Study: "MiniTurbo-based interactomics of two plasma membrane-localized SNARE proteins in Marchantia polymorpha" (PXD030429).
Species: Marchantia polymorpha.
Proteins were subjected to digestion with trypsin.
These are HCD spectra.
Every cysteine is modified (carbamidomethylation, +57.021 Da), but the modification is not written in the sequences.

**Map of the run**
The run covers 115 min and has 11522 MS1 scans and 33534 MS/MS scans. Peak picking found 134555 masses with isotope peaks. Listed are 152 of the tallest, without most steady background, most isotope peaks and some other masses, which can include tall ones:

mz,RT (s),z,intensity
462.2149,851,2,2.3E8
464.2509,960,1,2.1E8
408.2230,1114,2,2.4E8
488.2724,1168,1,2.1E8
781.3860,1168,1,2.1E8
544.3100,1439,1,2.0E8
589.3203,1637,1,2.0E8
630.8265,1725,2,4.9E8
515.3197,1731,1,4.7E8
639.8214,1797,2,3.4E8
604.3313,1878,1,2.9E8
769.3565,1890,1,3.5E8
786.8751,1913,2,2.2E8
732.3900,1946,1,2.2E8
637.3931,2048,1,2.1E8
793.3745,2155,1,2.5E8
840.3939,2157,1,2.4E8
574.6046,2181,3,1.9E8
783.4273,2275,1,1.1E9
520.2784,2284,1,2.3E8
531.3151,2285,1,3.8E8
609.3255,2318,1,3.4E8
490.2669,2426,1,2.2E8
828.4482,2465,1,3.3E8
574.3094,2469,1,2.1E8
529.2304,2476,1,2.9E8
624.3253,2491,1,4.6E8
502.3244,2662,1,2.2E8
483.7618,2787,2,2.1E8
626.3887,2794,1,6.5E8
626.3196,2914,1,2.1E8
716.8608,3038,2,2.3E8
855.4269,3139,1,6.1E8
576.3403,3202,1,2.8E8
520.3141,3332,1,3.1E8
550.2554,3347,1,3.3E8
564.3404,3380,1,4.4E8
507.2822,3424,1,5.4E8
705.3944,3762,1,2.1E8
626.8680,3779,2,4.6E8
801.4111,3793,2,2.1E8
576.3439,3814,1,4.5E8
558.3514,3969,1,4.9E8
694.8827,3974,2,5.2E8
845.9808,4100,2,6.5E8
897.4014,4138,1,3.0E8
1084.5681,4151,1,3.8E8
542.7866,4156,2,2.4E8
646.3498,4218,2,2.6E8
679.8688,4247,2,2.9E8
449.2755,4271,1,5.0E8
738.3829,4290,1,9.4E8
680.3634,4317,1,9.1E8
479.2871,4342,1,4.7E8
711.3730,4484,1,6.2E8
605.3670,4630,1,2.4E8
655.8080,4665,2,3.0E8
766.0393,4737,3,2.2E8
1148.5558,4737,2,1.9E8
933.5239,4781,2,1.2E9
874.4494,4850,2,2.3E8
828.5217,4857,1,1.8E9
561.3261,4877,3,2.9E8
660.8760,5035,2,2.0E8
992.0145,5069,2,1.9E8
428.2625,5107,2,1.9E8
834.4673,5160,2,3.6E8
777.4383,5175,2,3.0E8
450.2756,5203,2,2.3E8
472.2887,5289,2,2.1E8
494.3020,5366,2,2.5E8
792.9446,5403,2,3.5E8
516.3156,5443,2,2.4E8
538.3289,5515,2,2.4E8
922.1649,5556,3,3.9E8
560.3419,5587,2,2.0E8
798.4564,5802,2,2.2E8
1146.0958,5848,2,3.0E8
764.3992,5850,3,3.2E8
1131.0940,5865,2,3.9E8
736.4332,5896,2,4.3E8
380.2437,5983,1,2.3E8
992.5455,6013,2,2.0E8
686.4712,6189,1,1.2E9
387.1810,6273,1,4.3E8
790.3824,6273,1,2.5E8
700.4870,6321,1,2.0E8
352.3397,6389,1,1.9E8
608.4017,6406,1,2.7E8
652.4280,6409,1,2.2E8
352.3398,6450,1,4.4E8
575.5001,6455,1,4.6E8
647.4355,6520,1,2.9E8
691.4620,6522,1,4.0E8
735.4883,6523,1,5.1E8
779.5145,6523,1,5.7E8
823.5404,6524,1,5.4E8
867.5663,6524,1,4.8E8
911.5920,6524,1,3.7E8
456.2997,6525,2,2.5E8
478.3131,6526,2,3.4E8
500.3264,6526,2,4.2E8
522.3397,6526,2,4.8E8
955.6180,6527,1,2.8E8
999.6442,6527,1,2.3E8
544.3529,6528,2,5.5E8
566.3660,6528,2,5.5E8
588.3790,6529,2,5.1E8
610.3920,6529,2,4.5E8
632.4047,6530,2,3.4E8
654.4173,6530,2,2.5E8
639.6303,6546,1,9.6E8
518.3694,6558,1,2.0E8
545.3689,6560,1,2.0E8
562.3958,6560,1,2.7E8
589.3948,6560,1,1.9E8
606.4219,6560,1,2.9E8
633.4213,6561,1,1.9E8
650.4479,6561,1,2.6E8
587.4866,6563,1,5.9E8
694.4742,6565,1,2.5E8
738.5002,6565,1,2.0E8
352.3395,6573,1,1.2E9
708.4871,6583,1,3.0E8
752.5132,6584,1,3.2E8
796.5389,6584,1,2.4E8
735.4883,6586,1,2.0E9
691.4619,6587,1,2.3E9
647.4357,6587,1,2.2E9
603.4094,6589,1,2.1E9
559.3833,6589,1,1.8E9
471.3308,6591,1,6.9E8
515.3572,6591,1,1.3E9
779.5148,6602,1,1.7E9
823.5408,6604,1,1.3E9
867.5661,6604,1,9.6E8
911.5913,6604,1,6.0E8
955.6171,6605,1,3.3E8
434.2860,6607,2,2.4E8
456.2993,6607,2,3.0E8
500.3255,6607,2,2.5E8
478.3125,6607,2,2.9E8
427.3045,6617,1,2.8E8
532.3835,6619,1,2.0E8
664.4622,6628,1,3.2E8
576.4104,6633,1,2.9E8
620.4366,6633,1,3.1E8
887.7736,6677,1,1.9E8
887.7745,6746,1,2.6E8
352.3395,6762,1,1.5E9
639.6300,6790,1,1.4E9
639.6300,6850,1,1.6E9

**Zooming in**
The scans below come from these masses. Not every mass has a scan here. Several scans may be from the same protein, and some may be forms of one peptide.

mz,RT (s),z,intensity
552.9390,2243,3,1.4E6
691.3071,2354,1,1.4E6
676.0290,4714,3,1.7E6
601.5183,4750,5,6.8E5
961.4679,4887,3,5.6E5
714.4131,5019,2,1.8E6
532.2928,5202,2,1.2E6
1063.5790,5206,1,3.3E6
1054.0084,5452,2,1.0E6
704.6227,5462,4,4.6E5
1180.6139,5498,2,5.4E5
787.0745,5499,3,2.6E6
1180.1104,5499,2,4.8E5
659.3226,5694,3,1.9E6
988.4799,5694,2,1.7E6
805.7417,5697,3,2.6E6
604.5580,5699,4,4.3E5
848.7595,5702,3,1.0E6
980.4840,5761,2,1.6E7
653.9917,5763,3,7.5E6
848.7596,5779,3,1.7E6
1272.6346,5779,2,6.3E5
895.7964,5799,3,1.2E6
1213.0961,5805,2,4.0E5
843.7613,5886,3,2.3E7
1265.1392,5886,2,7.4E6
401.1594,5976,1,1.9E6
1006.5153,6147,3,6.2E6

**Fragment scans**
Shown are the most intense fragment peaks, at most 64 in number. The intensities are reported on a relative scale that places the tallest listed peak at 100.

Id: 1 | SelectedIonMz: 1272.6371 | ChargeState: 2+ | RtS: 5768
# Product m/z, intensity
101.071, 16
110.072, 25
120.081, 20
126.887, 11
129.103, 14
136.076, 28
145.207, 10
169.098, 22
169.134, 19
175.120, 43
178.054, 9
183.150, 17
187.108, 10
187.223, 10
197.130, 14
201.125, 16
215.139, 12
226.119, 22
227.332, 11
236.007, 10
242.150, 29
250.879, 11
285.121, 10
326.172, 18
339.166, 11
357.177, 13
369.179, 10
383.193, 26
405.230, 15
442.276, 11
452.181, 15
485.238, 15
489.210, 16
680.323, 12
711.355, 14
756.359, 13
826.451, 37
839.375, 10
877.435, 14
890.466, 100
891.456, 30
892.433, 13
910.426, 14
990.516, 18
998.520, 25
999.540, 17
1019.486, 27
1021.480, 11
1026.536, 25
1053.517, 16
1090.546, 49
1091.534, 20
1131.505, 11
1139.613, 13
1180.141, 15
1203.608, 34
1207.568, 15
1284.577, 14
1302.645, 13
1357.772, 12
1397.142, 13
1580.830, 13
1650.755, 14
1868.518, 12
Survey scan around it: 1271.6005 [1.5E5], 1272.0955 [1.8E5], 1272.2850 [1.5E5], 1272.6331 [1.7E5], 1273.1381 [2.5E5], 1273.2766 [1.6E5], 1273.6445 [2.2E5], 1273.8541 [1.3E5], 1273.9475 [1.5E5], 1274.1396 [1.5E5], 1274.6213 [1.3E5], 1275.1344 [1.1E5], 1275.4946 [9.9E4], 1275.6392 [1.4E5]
Ions assigned:
175.12,y1
405.23,y3
680.32,y5
890.47,y7
1090.55,y9
1203.61,y10
242.15,b2
485.24,b4
1207.57,y20-NH3++
910.43,b8-NH3
357.18,int QDL
101.07,immonium Q
Putative peptide: LQQDLNNTWEVLAEPIQM[Oxidation]VMR - fairly high

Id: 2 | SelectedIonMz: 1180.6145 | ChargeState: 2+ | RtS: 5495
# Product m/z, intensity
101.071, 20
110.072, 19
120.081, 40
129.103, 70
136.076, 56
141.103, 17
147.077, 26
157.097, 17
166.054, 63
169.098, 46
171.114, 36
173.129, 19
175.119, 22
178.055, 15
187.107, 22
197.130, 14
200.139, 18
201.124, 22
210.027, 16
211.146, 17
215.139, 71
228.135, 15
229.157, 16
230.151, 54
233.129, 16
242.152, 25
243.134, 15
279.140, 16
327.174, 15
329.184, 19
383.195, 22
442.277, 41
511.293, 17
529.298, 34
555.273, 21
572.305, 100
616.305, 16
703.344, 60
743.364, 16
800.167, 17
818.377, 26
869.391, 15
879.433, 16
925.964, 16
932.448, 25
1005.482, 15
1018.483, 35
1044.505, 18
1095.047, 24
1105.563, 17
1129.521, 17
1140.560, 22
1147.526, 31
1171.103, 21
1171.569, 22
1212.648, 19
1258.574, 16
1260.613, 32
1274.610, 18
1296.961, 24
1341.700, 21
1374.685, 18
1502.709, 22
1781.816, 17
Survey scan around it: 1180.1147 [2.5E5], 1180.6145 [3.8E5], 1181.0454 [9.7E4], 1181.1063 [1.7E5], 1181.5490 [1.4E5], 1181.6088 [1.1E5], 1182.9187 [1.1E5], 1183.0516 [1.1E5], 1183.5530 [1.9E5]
Ions assigned:
572.31,y5
703.34,y6
818.38,y7
1018.48,y9
1147.53,y10
1260.61,y11
1095.05,y19++
171.11,b2
529.30,b5
129.10,y1-H2O
200.14,y2-H2O
201.12,y2-NH3
329.18,y3-NH3
555.27,y5-NH3
1129.52,y10-H2O
743.36,y13-NH3++
511.29,b5-H2O
1171.10,precursor-H2O++
101.07,immonium Q
Putative peptide: AVTKESLQELIESLDMPEQAK as its M+1 isotope - fairly high

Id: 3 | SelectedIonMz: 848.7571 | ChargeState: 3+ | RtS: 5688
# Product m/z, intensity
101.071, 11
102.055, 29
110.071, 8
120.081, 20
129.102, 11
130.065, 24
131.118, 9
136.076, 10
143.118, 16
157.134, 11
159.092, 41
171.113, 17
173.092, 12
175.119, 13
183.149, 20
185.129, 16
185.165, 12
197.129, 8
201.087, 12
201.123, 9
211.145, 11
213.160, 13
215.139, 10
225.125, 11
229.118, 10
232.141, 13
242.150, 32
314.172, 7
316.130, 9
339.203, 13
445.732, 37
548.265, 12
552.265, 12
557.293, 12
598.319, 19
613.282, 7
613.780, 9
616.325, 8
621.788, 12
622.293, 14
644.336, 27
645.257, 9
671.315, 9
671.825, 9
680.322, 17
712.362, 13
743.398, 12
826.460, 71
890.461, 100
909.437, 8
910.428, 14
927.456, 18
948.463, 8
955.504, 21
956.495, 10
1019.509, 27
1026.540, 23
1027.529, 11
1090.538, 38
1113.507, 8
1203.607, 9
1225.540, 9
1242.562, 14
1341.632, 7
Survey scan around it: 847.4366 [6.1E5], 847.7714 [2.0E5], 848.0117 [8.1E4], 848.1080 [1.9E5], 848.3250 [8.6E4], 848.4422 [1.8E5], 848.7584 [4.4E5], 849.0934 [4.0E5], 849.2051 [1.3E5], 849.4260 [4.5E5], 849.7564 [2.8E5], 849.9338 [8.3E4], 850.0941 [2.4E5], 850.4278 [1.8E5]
Same neutral mass as scan 1, at another charge. The peaks in common include that scan's b2, y1, y5, y7, y9 and y10.
Ions assigned:
175.12,y1
552.27,y4
680.32,y5
890.46,y7
445.73,y7++
1019.51,y8
1090.54,y9
1203.61,y10
242.15,b2
598.32,b5
712.36,b6
927.46,b8
1242.56,b10
1341.63,b11
616.33,y5-CH4SO
826.46,y7-CH4SO
955.50,y8-CH4SO
1026.54,y9-CH4SO
225.13,b2-NH3
909.44,b8-H2O
910.43,b8-NH3
1225.54,b10-NH3
157.13,int LA-CO
173.09,int AE-CO
183.15,int PI-CO
185.13,int LA
185.17,int VL-CO
201.09,int AE
201.12,int DL-CO
211.15,int PI
213.16,int VL
229.12,int DL
314.17,int LAE
316.13,int WE
339.20,int PIQ
101.07,immonium Q
102.06,immonium E
159.09,immonium W
Putative peptide: LQQDLNNTWEVLAEPIQM[Oxidation]VMR - low / LQQDLNNTWEVLAEPIQMVM[Oxidation]R - low

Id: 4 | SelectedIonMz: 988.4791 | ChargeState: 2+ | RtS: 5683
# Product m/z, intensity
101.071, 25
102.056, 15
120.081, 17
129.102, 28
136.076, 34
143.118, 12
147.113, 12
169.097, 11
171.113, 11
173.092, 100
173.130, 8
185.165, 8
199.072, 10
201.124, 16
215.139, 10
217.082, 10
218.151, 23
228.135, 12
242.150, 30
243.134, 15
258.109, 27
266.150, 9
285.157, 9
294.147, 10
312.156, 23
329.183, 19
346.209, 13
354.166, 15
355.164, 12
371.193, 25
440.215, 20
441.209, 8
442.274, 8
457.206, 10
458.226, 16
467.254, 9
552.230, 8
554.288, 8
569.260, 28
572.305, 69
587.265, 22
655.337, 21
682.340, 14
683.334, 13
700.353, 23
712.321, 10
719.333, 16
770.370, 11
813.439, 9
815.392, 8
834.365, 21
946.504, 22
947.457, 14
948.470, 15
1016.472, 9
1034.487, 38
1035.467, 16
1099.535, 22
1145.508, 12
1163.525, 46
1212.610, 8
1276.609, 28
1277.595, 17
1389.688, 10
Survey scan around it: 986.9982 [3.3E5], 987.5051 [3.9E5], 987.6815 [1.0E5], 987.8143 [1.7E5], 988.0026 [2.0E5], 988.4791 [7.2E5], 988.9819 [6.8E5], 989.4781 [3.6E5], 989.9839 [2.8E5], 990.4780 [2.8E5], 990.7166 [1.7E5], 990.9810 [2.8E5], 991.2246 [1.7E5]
Ions assigned:
147.11,y1
218.15,y2
346.21,y3
572.31,y5
719.33,y6
834.37,y7
947.46,y8
1034.49,y9
1163.53,y10
1276.61,y11
1389.69,y12
217.08,b2
458.23,b4
587.27,b5
700.35,b6
813.44,b7
129.10,y1-H2O
201.12,y2-NH3
329.18,y3-NH3
554.29,y5-H2O
770.37,y7-CH4SO
1016.47,y9-H2O
1099.54,y10-CH4SO
1145.51,y10-H2O
1212.61,y11-CH4SO
815.39,y14-NH3++
199.07,b2-H2O
312.16,b3-H2O
440.22,b4-H2O
569.26,b5-H2O
682.34,b6-H2O
683.33,b6-NH3
102.06,a1
215.14,int EL-CO
242.15,int LQ
243.13,int EL
258.11,int QE
355.16,int PEQ
371.19,int LQE
101.07,immonium Q
Putative peptide: ESLQELIESLDM[Oxidation]PEQAK - high

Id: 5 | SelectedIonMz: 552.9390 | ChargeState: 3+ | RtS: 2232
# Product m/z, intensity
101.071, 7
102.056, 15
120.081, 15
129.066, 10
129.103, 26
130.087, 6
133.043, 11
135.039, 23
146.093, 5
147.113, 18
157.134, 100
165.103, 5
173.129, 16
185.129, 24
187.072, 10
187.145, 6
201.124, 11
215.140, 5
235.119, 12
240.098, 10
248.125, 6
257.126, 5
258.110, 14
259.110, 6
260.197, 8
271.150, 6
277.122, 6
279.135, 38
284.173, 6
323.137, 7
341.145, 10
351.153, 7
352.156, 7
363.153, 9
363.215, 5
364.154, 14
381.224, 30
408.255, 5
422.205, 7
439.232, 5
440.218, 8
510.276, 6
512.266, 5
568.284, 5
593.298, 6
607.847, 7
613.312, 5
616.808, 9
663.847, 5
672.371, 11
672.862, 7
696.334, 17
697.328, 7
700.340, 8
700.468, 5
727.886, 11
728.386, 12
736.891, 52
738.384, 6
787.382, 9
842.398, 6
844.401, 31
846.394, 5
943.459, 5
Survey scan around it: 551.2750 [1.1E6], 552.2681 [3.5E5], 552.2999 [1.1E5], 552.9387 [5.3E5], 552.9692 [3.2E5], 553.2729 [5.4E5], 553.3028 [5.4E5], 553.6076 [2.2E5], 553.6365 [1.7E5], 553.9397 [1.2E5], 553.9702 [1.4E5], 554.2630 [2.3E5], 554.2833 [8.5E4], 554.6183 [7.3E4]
Ions assigned:
147.11,y1
284.17,y2
381.22,y3
512.27,y4
613.31,y5
700.34,y6
787.38,y7
844.40,y8
943.46,y9
257.13,b2
129.10,y1-H2O
130.09,y1-NH3
363.22,y3-H2O
248.13,y4-NH3++
240.10,b2-NH3
341.15,b3-NH3
439.23,b4-H2O
440.22,b4-NH3
510.28,b5-H2O
696.33,b7-H2O
697.33,b7-NH3
101.07,a1
258.11,int AGE
102.06,immonium E
Putative peptide: QQTVAGEVGSSTMPHK - high

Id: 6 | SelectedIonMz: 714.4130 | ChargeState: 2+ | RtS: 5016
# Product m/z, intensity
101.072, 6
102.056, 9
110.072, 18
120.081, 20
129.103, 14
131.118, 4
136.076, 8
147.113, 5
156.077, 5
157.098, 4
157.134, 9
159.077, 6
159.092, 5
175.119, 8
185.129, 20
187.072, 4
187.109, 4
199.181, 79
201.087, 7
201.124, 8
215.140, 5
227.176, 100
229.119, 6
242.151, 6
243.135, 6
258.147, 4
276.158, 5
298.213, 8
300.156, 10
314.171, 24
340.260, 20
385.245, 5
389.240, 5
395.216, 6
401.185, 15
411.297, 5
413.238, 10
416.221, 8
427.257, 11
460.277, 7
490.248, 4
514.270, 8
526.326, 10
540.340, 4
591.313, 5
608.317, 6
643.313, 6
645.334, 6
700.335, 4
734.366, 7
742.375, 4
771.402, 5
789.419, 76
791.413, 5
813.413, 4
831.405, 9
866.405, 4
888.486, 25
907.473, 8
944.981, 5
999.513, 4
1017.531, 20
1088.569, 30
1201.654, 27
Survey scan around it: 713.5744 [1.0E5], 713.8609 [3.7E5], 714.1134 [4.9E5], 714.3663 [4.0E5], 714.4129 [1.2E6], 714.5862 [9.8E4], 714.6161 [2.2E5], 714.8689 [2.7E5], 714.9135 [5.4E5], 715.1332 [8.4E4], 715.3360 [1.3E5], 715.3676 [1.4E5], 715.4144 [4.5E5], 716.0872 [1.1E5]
Ions assigned:
147.11,y1
276.16,y2
389.24,y3
460.28,y4
591.31,y5
789.42,y7
395.22,y7++
888.49,y8
1017.53,y9
1088.57,y10
1201.65,y11
227.18,b2
340.26,b3
411.30,b4
540.34,b5
129.10,y1-H2O
258.15,y2-H2O
771.40,y7-H2O
999.51,y9-H2O
199.18,a2
157.13,int LA-CO
185.13,int LA
201.09,int AE
201.12,int EV-CO
215.14,int IE-CO
229.12,int EV
243.14,int IE
298.21,int LLA
300.16,int AEV
314.17,int LAE
401.19,int PTMA
413.24,int LAEV
427.26,int LLAE
514.27,int PTMAI
643.31,int PTMAIE
102.06,immonium E
Putative peptide: ILLAEVPTMAIEK - high

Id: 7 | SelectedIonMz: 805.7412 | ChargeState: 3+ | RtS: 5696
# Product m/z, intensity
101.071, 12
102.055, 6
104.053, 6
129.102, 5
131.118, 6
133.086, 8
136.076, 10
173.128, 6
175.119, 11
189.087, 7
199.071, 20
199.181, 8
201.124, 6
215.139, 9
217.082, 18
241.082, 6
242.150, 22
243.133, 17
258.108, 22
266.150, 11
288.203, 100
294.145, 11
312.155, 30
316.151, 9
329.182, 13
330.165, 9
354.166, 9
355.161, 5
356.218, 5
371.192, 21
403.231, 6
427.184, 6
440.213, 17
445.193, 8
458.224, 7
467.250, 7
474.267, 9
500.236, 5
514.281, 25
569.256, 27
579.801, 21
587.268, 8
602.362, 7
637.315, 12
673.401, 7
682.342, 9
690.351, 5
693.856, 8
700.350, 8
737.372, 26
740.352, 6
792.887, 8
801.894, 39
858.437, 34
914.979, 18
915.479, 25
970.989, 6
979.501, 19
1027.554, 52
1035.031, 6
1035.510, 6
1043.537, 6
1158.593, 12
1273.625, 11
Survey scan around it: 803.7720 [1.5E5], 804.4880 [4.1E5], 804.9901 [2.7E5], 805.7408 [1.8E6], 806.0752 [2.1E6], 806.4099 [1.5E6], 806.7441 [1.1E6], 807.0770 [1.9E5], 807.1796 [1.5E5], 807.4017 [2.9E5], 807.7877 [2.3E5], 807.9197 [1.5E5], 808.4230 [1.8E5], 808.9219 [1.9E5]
Against scan 4, this peptide measures about 439.26 Da heavier. Shared peaks include scan 4's b2, b4, b5 and b6. Shifted by that mass: scan 4's y6 to 1158.59 (y10 here), y7 to 1273.63 (y11 here).
Ions assigned:
175.12,y1
288.20,y2
403.23,y3
474.27,y4
602.36,y5
673.40,y6
1027.55,y9
514.28,y9++
1158.59,y10
579.80,y10++
1273.63,y11
637.32,y11++
693.86,y12++
737.37,y13++
801.89,y14++
858.44,y15++
914.98,y16++
979.50,y17++
1043.54,y18++
217.08,b2
330.17,b3
458.22,b4
587.27,b5
700.35,b6
792.89,y14-H2O++
970.99,y17-NH3++
199.07,b2-H2O
312.16,b3-H2O
440.21,b4-H2O
569.26,b5-H2O
682.34,b6-H2O
102.06,a1
189.09,a2
173.13,int SL-CO
201.12,int SL
215.14,int EL-CO
242.15,int LQ
243.13,int EL
258.11,int QE
316.15,int SLD
329.18,int SLQ
355.16,int PEQ
356.22,int ELI
371.19,int LQE
445.19,int ESLD
101.07,immonium Q
104.05,immonium M
915.48,y16++ isotope
Putative peptide: ESLQELIESLDMPEQAKADLR - high

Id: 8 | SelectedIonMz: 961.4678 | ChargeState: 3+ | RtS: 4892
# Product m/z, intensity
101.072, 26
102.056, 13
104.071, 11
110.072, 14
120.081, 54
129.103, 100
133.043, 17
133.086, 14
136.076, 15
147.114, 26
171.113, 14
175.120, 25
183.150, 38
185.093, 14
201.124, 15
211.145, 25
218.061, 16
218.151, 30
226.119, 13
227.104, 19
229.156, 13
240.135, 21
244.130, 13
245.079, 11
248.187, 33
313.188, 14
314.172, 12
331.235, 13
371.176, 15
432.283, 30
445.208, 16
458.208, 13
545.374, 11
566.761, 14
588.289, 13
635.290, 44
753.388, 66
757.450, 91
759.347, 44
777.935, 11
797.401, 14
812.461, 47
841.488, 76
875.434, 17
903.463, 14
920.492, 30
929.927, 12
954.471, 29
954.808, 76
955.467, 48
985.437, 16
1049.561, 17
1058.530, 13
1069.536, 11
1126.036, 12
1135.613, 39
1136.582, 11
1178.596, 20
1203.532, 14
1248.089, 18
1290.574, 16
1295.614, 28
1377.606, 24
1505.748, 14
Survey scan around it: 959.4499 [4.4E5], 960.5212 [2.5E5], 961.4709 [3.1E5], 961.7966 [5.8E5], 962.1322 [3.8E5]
Ions assigned:
147.11,y1
218.15,y2
331.24,y3
432.28,y4
545.37,y5
757.45,y7
920.49,y8
1135.61,y10
1295.61,y11
1505.75,y13
753.39,y13++
218.06,b2
759.35,b7
985.44,b9
566.76,b10++
1203.53,b11
1290.57,b12
1377.61,b13
129.10,y1-H2O
201.12,y2-NH3
371.18,b7-H2O++
955.47,precursor-H2O+++
183.15,int LP-CO
185.09,int SP
211.15,int LP
227.10,int PE
244.13,int DK
445.21,int PEFA
458.21,int SPIC
101.07,immonium Q
102.06,immonium E
120.08,immonium F
133.04,immonium C(cam)
136.08,immonium Y
Putative peptide: GCGQDKLPEFASSPICSQYPDITIAK - fairly high

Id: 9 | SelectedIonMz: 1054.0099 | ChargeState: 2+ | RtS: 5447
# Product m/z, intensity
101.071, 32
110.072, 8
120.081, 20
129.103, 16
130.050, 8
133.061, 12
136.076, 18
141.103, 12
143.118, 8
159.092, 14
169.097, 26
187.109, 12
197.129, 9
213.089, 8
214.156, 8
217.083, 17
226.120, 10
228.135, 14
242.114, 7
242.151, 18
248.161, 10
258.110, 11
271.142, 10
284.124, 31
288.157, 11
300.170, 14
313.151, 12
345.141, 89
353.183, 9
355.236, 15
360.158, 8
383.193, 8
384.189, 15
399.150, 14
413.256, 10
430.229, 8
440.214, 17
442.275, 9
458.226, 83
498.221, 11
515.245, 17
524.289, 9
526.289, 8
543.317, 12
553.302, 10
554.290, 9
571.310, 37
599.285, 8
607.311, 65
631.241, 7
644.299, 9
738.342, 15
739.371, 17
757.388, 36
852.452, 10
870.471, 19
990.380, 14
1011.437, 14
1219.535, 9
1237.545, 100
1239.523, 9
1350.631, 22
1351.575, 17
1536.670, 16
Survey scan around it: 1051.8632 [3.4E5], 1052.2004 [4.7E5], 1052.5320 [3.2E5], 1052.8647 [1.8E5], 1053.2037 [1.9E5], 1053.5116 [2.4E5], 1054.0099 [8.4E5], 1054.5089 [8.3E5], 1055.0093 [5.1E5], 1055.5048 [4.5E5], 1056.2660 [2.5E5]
Ions assigned:
248.16,y2
607.31,y5
738.34,y6
1011.44,y9
1237.55,y11
1350.63,y12
217.08,b2
345.14,b3
458.23,b4
571.31,b5
757.39,b6
870.47,b7
129.10,y1-H2O
1219.54,y11-H2O
440.21,b4-H2O
553.30,b5-H2O
554.29,b5-NH3
739.37,b6-H2O
852.45,b7-H2O
430.23,a4
543.32,a5
214.16,int QL-CO
242.15,int QL
258.11,int EQ
284.12,int PEG
300.17,int IW
355.24,int QLI
360.16,int PFD
413.26,int LIW
631.24,int PEGSEM
101.07,immonium Q
120.08,immonium F
159.09,immonium W
Putative peptide: SEQLIWLPEGSEMPFDTK - high

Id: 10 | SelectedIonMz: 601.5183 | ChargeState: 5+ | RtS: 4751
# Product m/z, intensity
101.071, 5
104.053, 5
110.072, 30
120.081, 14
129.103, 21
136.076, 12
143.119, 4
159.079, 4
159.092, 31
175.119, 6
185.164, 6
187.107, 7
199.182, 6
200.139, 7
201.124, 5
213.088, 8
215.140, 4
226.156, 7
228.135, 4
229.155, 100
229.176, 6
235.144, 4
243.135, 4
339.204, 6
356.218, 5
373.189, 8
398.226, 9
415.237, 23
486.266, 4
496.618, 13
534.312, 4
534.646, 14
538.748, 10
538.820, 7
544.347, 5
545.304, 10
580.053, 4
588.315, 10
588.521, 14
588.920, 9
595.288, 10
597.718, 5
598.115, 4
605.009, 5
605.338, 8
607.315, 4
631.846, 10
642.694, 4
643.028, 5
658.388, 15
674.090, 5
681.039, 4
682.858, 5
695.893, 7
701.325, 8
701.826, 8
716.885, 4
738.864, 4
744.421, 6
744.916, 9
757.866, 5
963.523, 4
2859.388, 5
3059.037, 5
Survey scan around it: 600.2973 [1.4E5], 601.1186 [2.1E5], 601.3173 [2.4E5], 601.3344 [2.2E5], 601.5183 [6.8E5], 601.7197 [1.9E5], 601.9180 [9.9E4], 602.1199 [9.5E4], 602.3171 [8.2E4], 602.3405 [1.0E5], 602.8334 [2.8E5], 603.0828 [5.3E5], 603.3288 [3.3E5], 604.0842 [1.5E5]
Ions assigned:
175.12,y1
545.30,y4
658.39,y5
398.23,y6++
963.52,y8
538.82,y9++
631.85,y11++
695.89,y12++
744.42,y13++
496.62,y13+++
534.31,y14+++
605.01,y16+++
642.69,y17+++
681.04,y18+++
538.75,b9++
595.29,b10++
701.33,b12++
757.87,b13++
588.32,precursor-CH4SO^5
597.72,precursor-NH3^5
356.22,int LEL
101.07,immonium Q
104.05,immonium M
110.07,immonium H
534.65,y14+++ isotope
605.34,y16+++ isotope
643.03,y17+++ isotope
701.83,b12++ isotope
744.92,y13++ isotope
Putative peptide: MKDRPSVM[Oxidation]DLPDLPKGELPAHLELQR as its M+2 isotope - medium / M[Oxidation]KDRPSVMDLPDLPKGELPAHLELQR as its M+2 isotope - very low

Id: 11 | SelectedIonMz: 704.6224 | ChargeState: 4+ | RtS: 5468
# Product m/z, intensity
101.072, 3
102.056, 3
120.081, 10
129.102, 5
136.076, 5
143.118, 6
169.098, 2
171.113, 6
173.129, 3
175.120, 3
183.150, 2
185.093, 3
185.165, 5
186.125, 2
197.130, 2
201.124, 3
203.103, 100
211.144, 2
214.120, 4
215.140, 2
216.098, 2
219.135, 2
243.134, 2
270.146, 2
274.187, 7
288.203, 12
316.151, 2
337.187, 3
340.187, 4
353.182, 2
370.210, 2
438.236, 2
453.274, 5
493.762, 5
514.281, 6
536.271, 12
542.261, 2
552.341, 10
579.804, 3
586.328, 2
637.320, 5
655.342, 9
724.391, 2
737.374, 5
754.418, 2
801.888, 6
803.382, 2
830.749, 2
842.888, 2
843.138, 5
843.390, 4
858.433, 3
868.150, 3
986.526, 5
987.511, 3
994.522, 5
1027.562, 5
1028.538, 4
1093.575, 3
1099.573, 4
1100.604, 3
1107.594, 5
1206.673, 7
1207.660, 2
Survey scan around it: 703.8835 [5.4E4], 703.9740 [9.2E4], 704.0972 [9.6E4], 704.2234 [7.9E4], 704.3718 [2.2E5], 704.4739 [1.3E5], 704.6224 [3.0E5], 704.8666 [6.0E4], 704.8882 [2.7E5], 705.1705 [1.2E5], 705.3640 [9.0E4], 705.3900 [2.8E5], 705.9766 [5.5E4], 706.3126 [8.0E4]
Ions assigned:
175.12,y1
288.20,y2
1027.56,y9
514.28,y9++
579.80,y10++
637.32,y11++
737.37,y13++
801.89,y14++
858.43,y15++
171.11,b2
986.53,b9
493.76,b9++
143.12,a2
101.07,immonium Q
102.06,immonium E
Putative peptide: AVTKESLQELIESLDMPEQAKADLR as its M+1 isotope - fairly high

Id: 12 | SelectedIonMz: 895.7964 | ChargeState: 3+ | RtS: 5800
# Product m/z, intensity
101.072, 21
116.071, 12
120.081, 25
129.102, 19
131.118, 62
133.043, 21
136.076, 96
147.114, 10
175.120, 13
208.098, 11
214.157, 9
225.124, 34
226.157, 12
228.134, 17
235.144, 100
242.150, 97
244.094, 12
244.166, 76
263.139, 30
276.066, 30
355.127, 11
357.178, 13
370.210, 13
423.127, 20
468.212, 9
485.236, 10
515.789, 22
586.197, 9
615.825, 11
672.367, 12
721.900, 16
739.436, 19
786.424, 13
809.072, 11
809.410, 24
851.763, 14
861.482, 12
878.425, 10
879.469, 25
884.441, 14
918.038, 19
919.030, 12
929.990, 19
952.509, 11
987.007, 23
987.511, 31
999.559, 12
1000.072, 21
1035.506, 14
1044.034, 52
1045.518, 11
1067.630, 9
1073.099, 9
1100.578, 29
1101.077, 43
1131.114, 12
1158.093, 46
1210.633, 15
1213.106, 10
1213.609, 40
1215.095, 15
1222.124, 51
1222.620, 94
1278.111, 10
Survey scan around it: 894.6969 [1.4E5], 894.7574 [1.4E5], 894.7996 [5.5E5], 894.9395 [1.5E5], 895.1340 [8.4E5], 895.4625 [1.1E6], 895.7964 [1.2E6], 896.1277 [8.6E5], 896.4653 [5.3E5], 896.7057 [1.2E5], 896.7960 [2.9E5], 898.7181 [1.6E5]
Ions assigned:
175.12,y1
515.79,y8++
615.83,y10++
672.37,y11++
721.90,y12++
786.42,y13++
879.47,y14++
929.99,y15++
987.01,y16++
1044.03,y17++
1100.58,y18++
1158.09,y19++
1222.12,y20++
242.15,b2
370.21,b3
485.24,b4
1213.61,y10-NH3
1035.51,y17-NH3++
1213.11,y20-H2O++
225.12,b2-NH3
468.21,b4-NH3
214.16,a2
357.18,int QDL
101.07,immonium Q
987.51,y16++ isotope
1101.08,y18++ isotope
1222.62,y20++ isotope
Putative peptide: LQQDLNNTWEVLAEPIQMVMRR as its M+1 isotope - high

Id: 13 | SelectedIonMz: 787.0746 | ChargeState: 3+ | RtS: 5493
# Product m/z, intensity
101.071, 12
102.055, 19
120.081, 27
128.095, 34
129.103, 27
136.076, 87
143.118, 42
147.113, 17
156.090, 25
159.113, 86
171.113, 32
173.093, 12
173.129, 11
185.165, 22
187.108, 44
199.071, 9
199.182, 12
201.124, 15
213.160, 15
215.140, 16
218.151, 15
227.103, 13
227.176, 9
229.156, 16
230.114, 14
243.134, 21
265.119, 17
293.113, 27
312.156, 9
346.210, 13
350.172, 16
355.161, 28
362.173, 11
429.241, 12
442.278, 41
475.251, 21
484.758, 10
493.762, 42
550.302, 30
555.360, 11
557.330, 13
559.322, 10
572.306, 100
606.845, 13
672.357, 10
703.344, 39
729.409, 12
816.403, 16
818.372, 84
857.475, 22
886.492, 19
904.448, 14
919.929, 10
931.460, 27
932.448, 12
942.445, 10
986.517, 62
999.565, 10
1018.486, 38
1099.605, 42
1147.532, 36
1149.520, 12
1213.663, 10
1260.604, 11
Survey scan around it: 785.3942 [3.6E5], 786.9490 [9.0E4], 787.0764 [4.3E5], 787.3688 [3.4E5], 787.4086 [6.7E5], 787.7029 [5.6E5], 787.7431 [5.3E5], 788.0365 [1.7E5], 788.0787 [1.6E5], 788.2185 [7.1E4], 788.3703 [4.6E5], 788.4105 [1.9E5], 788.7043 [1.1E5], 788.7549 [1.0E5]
Against scan 4, this peptide measures about 383.26 Da heavier. The peaks in common include that scan's y1, y2, y3 and y5.
Ions assigned:
147.11,y1
218.15,y2
346.21,y3
475.25,y4
572.31,y5
703.34,y6
818.37,y7
931.46,y8
1018.49,y9
1147.53,y10
1260.60,y11
171.11,b2
729.41,b7
857.48,b8
429.24,b8++
986.52,b9
493.76,b9++
1099.61,b10
550.30,b10++
606.85,b11++
129.10,y1-H2O
201.12,y2-NH3
484.76,b9-H2O++
143.12,a2
199.18,int LI-CO
215.14,int EL-CO
227.10,int PE
227.18,int LI
243.13,int EL
355.16,int PEQ
101.07,immonium Q
102.06,immonium E
Putative peptide: AVTKESLQELIESLDMPEQAK - high

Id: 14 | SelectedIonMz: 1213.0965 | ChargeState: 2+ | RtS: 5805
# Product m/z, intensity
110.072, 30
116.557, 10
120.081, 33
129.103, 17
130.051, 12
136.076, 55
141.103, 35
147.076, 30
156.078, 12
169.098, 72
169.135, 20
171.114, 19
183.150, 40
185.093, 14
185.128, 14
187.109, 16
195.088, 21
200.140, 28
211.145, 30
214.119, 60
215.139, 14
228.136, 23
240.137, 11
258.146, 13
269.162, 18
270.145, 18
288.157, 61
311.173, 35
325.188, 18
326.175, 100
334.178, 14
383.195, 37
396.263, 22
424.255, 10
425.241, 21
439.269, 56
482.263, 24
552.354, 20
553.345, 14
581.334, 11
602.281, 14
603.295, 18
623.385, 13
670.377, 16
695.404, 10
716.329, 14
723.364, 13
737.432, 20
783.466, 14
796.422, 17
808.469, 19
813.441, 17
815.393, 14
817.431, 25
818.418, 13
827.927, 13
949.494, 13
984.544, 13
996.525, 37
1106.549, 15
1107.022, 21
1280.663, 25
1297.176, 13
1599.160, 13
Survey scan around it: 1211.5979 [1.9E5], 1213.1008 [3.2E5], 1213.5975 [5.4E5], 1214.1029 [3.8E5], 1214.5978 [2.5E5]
Ions assigned:
269.16,y2
439.27,y4
552.35,y5
623.39,y6
737.43,y7
808.47,y8
996.53,y10
1280.66,y13
1106.55,y21++
214.12,b2
311.17,b3
424.26,b4
815.39,b7
396.26,a4
325.19,int NPI
602.28,int PIDFE
716.33,int PIDFEN
110.07,immonium H
120.08,immonium F
Putative peptide: VNPIDFENSEGNLGMANAILGHL - high

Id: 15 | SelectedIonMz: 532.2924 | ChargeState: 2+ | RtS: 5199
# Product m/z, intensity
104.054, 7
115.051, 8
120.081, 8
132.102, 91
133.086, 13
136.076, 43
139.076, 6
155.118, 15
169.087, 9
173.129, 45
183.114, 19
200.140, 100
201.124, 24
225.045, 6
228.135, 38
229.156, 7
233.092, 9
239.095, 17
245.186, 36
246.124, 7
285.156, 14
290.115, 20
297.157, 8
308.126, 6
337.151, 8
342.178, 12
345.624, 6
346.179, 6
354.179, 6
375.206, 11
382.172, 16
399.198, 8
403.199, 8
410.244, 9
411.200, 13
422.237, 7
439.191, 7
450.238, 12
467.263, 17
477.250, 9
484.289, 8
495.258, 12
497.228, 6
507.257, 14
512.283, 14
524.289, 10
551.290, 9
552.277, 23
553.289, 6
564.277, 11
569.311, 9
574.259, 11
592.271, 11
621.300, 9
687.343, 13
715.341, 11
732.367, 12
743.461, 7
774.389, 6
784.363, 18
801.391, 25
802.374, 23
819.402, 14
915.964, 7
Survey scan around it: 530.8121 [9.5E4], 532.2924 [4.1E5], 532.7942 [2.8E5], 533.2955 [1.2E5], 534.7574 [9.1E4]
Ions assigned:
132.10,y1
245.19,y2
228.14,b2
285.16,b3
342.18,b4
399.20,b5
512.28,b6
569.31,b7
732.37,b8
819.40,b9
382.17,b5-NH3
495.26,b6-NH3
551.29,b7-H2O
552.28,b7-NH3
715.34,b8-NH3
801.39,b9-H2O
802.37,b9-NH3
200.14,a2
484.29,a6
115.05,int GG
173.13,int SL-CO
183.11,int SL-H2O
201.12,int SL
290.12,int GYS-H2O
308.13,int GYS
136.08,immonium Y
Putative peptide: NLGGGLGYSLL - high

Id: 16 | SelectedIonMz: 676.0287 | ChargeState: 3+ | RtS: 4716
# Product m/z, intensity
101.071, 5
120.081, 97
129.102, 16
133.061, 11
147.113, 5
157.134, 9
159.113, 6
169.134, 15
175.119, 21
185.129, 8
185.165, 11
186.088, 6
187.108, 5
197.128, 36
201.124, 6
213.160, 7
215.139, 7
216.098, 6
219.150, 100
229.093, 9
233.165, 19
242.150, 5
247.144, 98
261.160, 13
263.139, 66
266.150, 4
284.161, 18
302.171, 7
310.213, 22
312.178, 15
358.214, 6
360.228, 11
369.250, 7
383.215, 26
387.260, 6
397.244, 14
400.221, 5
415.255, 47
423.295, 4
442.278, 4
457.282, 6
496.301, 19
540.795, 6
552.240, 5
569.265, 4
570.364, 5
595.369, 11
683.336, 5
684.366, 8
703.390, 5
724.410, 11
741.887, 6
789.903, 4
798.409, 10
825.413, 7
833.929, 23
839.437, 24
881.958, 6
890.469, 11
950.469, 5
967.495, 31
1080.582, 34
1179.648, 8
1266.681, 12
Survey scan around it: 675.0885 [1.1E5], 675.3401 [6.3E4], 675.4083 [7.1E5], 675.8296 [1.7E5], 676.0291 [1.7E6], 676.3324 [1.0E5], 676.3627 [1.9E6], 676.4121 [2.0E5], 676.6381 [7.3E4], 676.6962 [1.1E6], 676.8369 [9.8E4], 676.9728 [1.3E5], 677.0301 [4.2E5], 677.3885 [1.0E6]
Ions assigned:
175.12,y1
312.18,y2
383.22,y3
496.30,y4
595.37,y5
724.41,y6
839.44,y7
967.50,y8
1080.58,y9
540.80,y9++
1179.65,y10
1266.68,y11
684.37,y12++
798.41,y14++
833.93,y15++
890.47,y16++
247.14,b2
360.23,b3
950.47,y8-NH3
789.90,y14-NH3++
825.41,y15-NH3++
881.96,y16-NH3++
219.15,a2
157.13,int IA-CO
159.11,int SV-CO
185.13,int IA
185.17,int VI-CO
186.09,int AN
187.11,int SV
213.16,int VI
216.10,int NT
229.09,int NN
233.17,int FI-CO
242.15,int IQ
261.16,int FI
101.07,immonium Q
120.08,immonium F
Putative peptide: VFIANNTSVIQDEVLAHR - high

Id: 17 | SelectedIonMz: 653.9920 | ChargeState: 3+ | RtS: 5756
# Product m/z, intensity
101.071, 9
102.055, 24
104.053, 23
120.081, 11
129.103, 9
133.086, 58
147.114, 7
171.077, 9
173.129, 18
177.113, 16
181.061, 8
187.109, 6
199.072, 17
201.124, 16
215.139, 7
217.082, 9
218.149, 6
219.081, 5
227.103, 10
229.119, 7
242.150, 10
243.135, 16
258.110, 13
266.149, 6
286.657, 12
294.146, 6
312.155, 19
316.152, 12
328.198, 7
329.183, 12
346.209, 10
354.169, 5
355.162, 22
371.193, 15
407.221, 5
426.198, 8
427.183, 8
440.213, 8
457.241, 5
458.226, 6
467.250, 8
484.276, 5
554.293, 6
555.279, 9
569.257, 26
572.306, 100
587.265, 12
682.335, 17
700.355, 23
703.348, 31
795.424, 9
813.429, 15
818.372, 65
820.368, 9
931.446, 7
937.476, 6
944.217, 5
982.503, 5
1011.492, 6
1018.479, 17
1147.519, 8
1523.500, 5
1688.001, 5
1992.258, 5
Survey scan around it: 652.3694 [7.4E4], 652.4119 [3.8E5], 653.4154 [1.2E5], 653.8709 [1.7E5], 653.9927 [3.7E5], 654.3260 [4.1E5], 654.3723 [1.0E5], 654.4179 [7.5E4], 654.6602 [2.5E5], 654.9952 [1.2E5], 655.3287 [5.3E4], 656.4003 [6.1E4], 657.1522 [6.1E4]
Relative to scan 4, this peptide measures about 15.99 Da lighter. Shared peaks include that scan's b4, b5, b6, b7, y1, y2, y3 and y5. Shifted by that mass: that scan's y6 to 703.35, y7 to 818.37, y9 to 1018.48, y10 to 1147.52.
Ions assigned:
147.11,y1
218.15,y2
346.21,y3
572.31,y5
286.66,y5++
703.35,y6
818.37,y7
931.45,y8
1018.48,y9
1147.52,y10
217.08,b2
458.23,b4
587.27,b5
700.36,b6
813.43,b7
129.10,y1-H2O
201.12,y2-NH3
328.20,y3-H2O
329.18,y3-NH3
457.24,y4-H2O
554.29,y5-H2O
555.28,y5-NH3
199.07,b2-H2O
312.16,b3-H2O
440.21,b4-H2O
569.26,b5-H2O
682.34,b6-H2O
795.42,b7-H2O
1011.49,b9-H2O
102.06,a1
215.14,int EL-CO
227.10,int PE
229.12,int LD
242.15,int LQ
243.14,int EL
258.11,int QE
316.15,int SLD
355.16,int PEQ
371.19,int LQE
426.20,int PEQA
484.28,int LQEL
101.07,immonium Q
104.05,immonium M
Putative peptide: ESLQELIESLDMPEQAK - high

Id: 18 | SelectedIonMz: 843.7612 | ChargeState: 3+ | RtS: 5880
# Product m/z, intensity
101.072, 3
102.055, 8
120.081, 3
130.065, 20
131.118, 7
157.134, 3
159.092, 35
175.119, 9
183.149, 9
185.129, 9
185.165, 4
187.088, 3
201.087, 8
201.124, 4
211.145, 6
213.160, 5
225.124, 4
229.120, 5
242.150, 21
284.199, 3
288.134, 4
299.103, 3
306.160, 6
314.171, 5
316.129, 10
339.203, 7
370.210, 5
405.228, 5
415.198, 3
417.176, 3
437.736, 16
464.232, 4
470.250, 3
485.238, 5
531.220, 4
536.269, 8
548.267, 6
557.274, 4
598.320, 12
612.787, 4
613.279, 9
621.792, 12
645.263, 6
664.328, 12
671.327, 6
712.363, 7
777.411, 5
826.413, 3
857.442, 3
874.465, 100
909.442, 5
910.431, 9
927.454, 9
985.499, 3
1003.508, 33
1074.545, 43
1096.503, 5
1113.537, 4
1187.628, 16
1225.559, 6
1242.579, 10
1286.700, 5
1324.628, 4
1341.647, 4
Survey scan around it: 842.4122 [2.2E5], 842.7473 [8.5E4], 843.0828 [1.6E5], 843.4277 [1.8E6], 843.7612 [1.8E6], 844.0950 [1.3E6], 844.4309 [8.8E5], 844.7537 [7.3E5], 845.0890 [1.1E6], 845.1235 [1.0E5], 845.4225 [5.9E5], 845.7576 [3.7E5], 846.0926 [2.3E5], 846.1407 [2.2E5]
Ions assigned:
175.12,y1
306.16,y2
405.23,y3
536.27,y4
664.33,y5
777.41,y6
874.47,y7
437.74,y7++
1003.51,y8
1074.55,y9
1187.63,y10
1286.70,y11
242.15,b2
370.21,b3
485.24,b4
598.32,b5
712.36,b6
826.41,b7
927.45,b8
1113.54,b9
1242.58,b10
1341.65,b11
857.44,y7-NH3
985.50,y8-H2O
225.12,b2-NH3
909.44,b8-H2O
910.43,b8-NH3
1096.50,b9-NH3
1225.56,b10-NH3
1324.63,b11-NH3
157.13,int LA-CO
183.15,int PI-CO
185.13,int LA
185.17,int VL-CO
201.09,int AE
201.12,int DL-CO
211.15,int PI
213.16,int VL
229.12,int DL
284.20,int VLA
288.13,int TW
314.17,int LAE
316.13,int WE
339.20,int PIQ
415.20,int WEV
417.18,int TWE
531.22,int NTWE
101.07,immonium Q
102.06,immonium E
159.09,immonium W
Putative peptide: LQQDLNNTWEVLAEPIQMVMR as its M+1 isotope - high

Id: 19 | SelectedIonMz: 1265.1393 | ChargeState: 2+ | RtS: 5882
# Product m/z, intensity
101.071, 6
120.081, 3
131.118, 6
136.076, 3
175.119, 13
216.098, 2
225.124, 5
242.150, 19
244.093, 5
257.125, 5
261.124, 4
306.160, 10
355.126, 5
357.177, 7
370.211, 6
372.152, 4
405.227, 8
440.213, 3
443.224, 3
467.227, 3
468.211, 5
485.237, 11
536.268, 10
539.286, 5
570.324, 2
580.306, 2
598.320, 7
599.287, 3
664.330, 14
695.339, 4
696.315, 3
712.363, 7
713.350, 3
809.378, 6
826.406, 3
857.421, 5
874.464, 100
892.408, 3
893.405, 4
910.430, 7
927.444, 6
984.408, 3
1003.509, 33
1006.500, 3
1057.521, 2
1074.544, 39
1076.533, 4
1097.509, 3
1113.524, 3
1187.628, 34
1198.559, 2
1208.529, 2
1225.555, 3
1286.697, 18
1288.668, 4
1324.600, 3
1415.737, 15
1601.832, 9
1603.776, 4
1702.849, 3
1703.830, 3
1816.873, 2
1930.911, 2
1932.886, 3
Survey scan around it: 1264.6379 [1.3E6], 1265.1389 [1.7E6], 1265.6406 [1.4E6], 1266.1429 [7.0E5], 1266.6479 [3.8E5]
Ions assigned:
175.12,y1
306.16,y2
405.23,y3
536.27,y4
664.33,y5
874.46,y7
1003.51,y8
1074.54,y9
1187.63,y10
1286.70,y11
1415.74,y12
1601.83,y13
1702.85,y14
242.15,b2
370.21,b3
485.24,b4
598.32,b5
712.36,b6
826.41,b7
927.44,b8
1113.52,b9
1057.52,y9-NH3
225.12,b2-NH3
467.23,b4-H2O
468.21,b4-NH3
580.31,b5-H2O
695.34,b6-NH3
809.38,b7-NH3
910.43,b8-NH3
1225.56,b10-NH3
570.32,a5
216.10,int NT
244.09,int QD
257.13,int QQ
357.18,int QDL
372.15,int QQD
443.22,int LNNT
101.07,immonium Q
Putative peptide: LQQDLNNTWEVLAEPIQMVMR as its M+1 isotope - high

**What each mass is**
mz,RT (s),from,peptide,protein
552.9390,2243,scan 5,QQTVAGEVGSSTMPHK,Adenylosuccinate lyase (A0A176VV32)
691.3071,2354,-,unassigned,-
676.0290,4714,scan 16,VFIANNTSVIQDEVLAHR,DNA-directed RNA polymerases I and III subunit RPAC1 (A0AAF6BUH0)
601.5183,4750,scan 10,MKDRPSVM[Oxidation]DLPDLPKGELPAHLELQR as its M+2 isotope (site uncertain),DNA-directed RNA polymerases I and III subunit RPAC1 (A0AAF6BUH0)
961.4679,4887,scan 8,GCGQDKLPEFASSPICSQYPDITIAK,DNA-directed RNA polymerases I and III subunit RPAC1 (A0AAF6BUH0)
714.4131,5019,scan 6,ILLAEVPTMAIEK,DNA-directed RNA polymerases I and III subunit RPAC1 (A0AAF6BUH0)
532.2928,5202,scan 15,NLGGGLGYSLL,Adenylosuccinate lyase (A0A176VV32)
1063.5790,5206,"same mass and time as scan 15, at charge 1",NLGGGLGYSLL,Adenylosuccinate lyase (A0A176VV32)
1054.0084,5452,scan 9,SEQLIWLPEGSEMPFDTK,DNA-directed RNA polymerases I and III subunit RPAC1 (A0AAF6BUH0)
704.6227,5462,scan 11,AVTKESLQELIESLDMPEQAKADLR as its M+1 isotope,Adenylosuccinate lyase (A0A176VV32)
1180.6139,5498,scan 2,AVTKESLQELIESLDMPEQAK as its M+1 isotope,Adenylosuccinate lyase (A0A176VV32)
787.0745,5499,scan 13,AVTKESLQELIESLDMPEQAK,Adenylosuccinate lyase (A0A176VV32)
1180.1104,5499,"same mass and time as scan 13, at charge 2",AVTKESLQELIESLDMPEQAK,Adenylosuccinate lyase (A0A176VV32)
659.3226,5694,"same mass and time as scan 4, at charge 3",ESLQELIESLDM[Oxidation]PEQAK,Adenylosuccinate lyase (A0A176VV32)
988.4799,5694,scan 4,ESLQELIESLDM[Oxidation]PEQAK,Adenylosuccinate lyase (A0A176VV32)
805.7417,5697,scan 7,ESLQELIESLDMPEQAKADLR,Adenylosuccinate lyase (A0A176VV32)
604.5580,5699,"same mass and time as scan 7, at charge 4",ESLQELIESLDMPEQAKADLR,Adenylosuccinate lyase (A0A176VV32)
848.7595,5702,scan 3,LQQDLNNTWEVLAEPIQM[Oxidation]VMR (site uncertain),Adenylosuccinate lyase (A0A176VV32)
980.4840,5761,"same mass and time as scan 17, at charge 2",ESLQELIESLDMPEQAK,Adenylosuccinate lyase (A0A176VV32)
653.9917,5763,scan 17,ESLQELIESLDMPEQAK,Adenylosuccinate lyase (A0A176VV32)
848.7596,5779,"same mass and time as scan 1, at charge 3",LQQDLNNTWEVLAEPIQM[Oxidation]VMR,Adenylosuccinate lyase (A0A176VV32)
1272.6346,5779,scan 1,LQQDLNNTWEVLAEPIQM[Oxidation]VMR,Adenylosuccinate lyase (A0A176VV32)
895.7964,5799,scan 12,LQQDLNNTWEVLAEPIQMVMRR as its M+1 isotope,Adenylosuccinate lyase (A0A176VV32)
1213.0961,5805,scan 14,VNPIDFENSEGNLGMANAILGHL,Adenylosuccinate lyase (A0A176VV32)
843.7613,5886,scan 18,LQQDLNNTWEVLAEPIQMVMR as its M+1 isotope,Adenylosuccinate lyase (A0A176VV32)
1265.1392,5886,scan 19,LQQDLNNTWEVLAEPIQMVMR as its M+1 isotope,Adenylosuccinate lyase (A0A176VV32)
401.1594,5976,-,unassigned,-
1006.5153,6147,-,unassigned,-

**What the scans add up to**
- Scans 1, 2, 3, 4, 5, 7, 11, 12, 13, 14, 15, 17, 18 and 19: 9 peptides of Adenylosuccinate lyase (AXG93_2752s1670, A0A176VV32). These scans cover residues 381-419, 440-450, 469-490 and 508-532 of its 551 residues.
- Scans 6, 8, 9, 10 and 16: 5 peptides of DNA-directed RNA polymerases I and III subunit RPAC1 (Mp_6g21330, A0AAF6BUH0). These scans cover residues 1-26, 96-126, 176-193 and 200-225 of its 366 residues.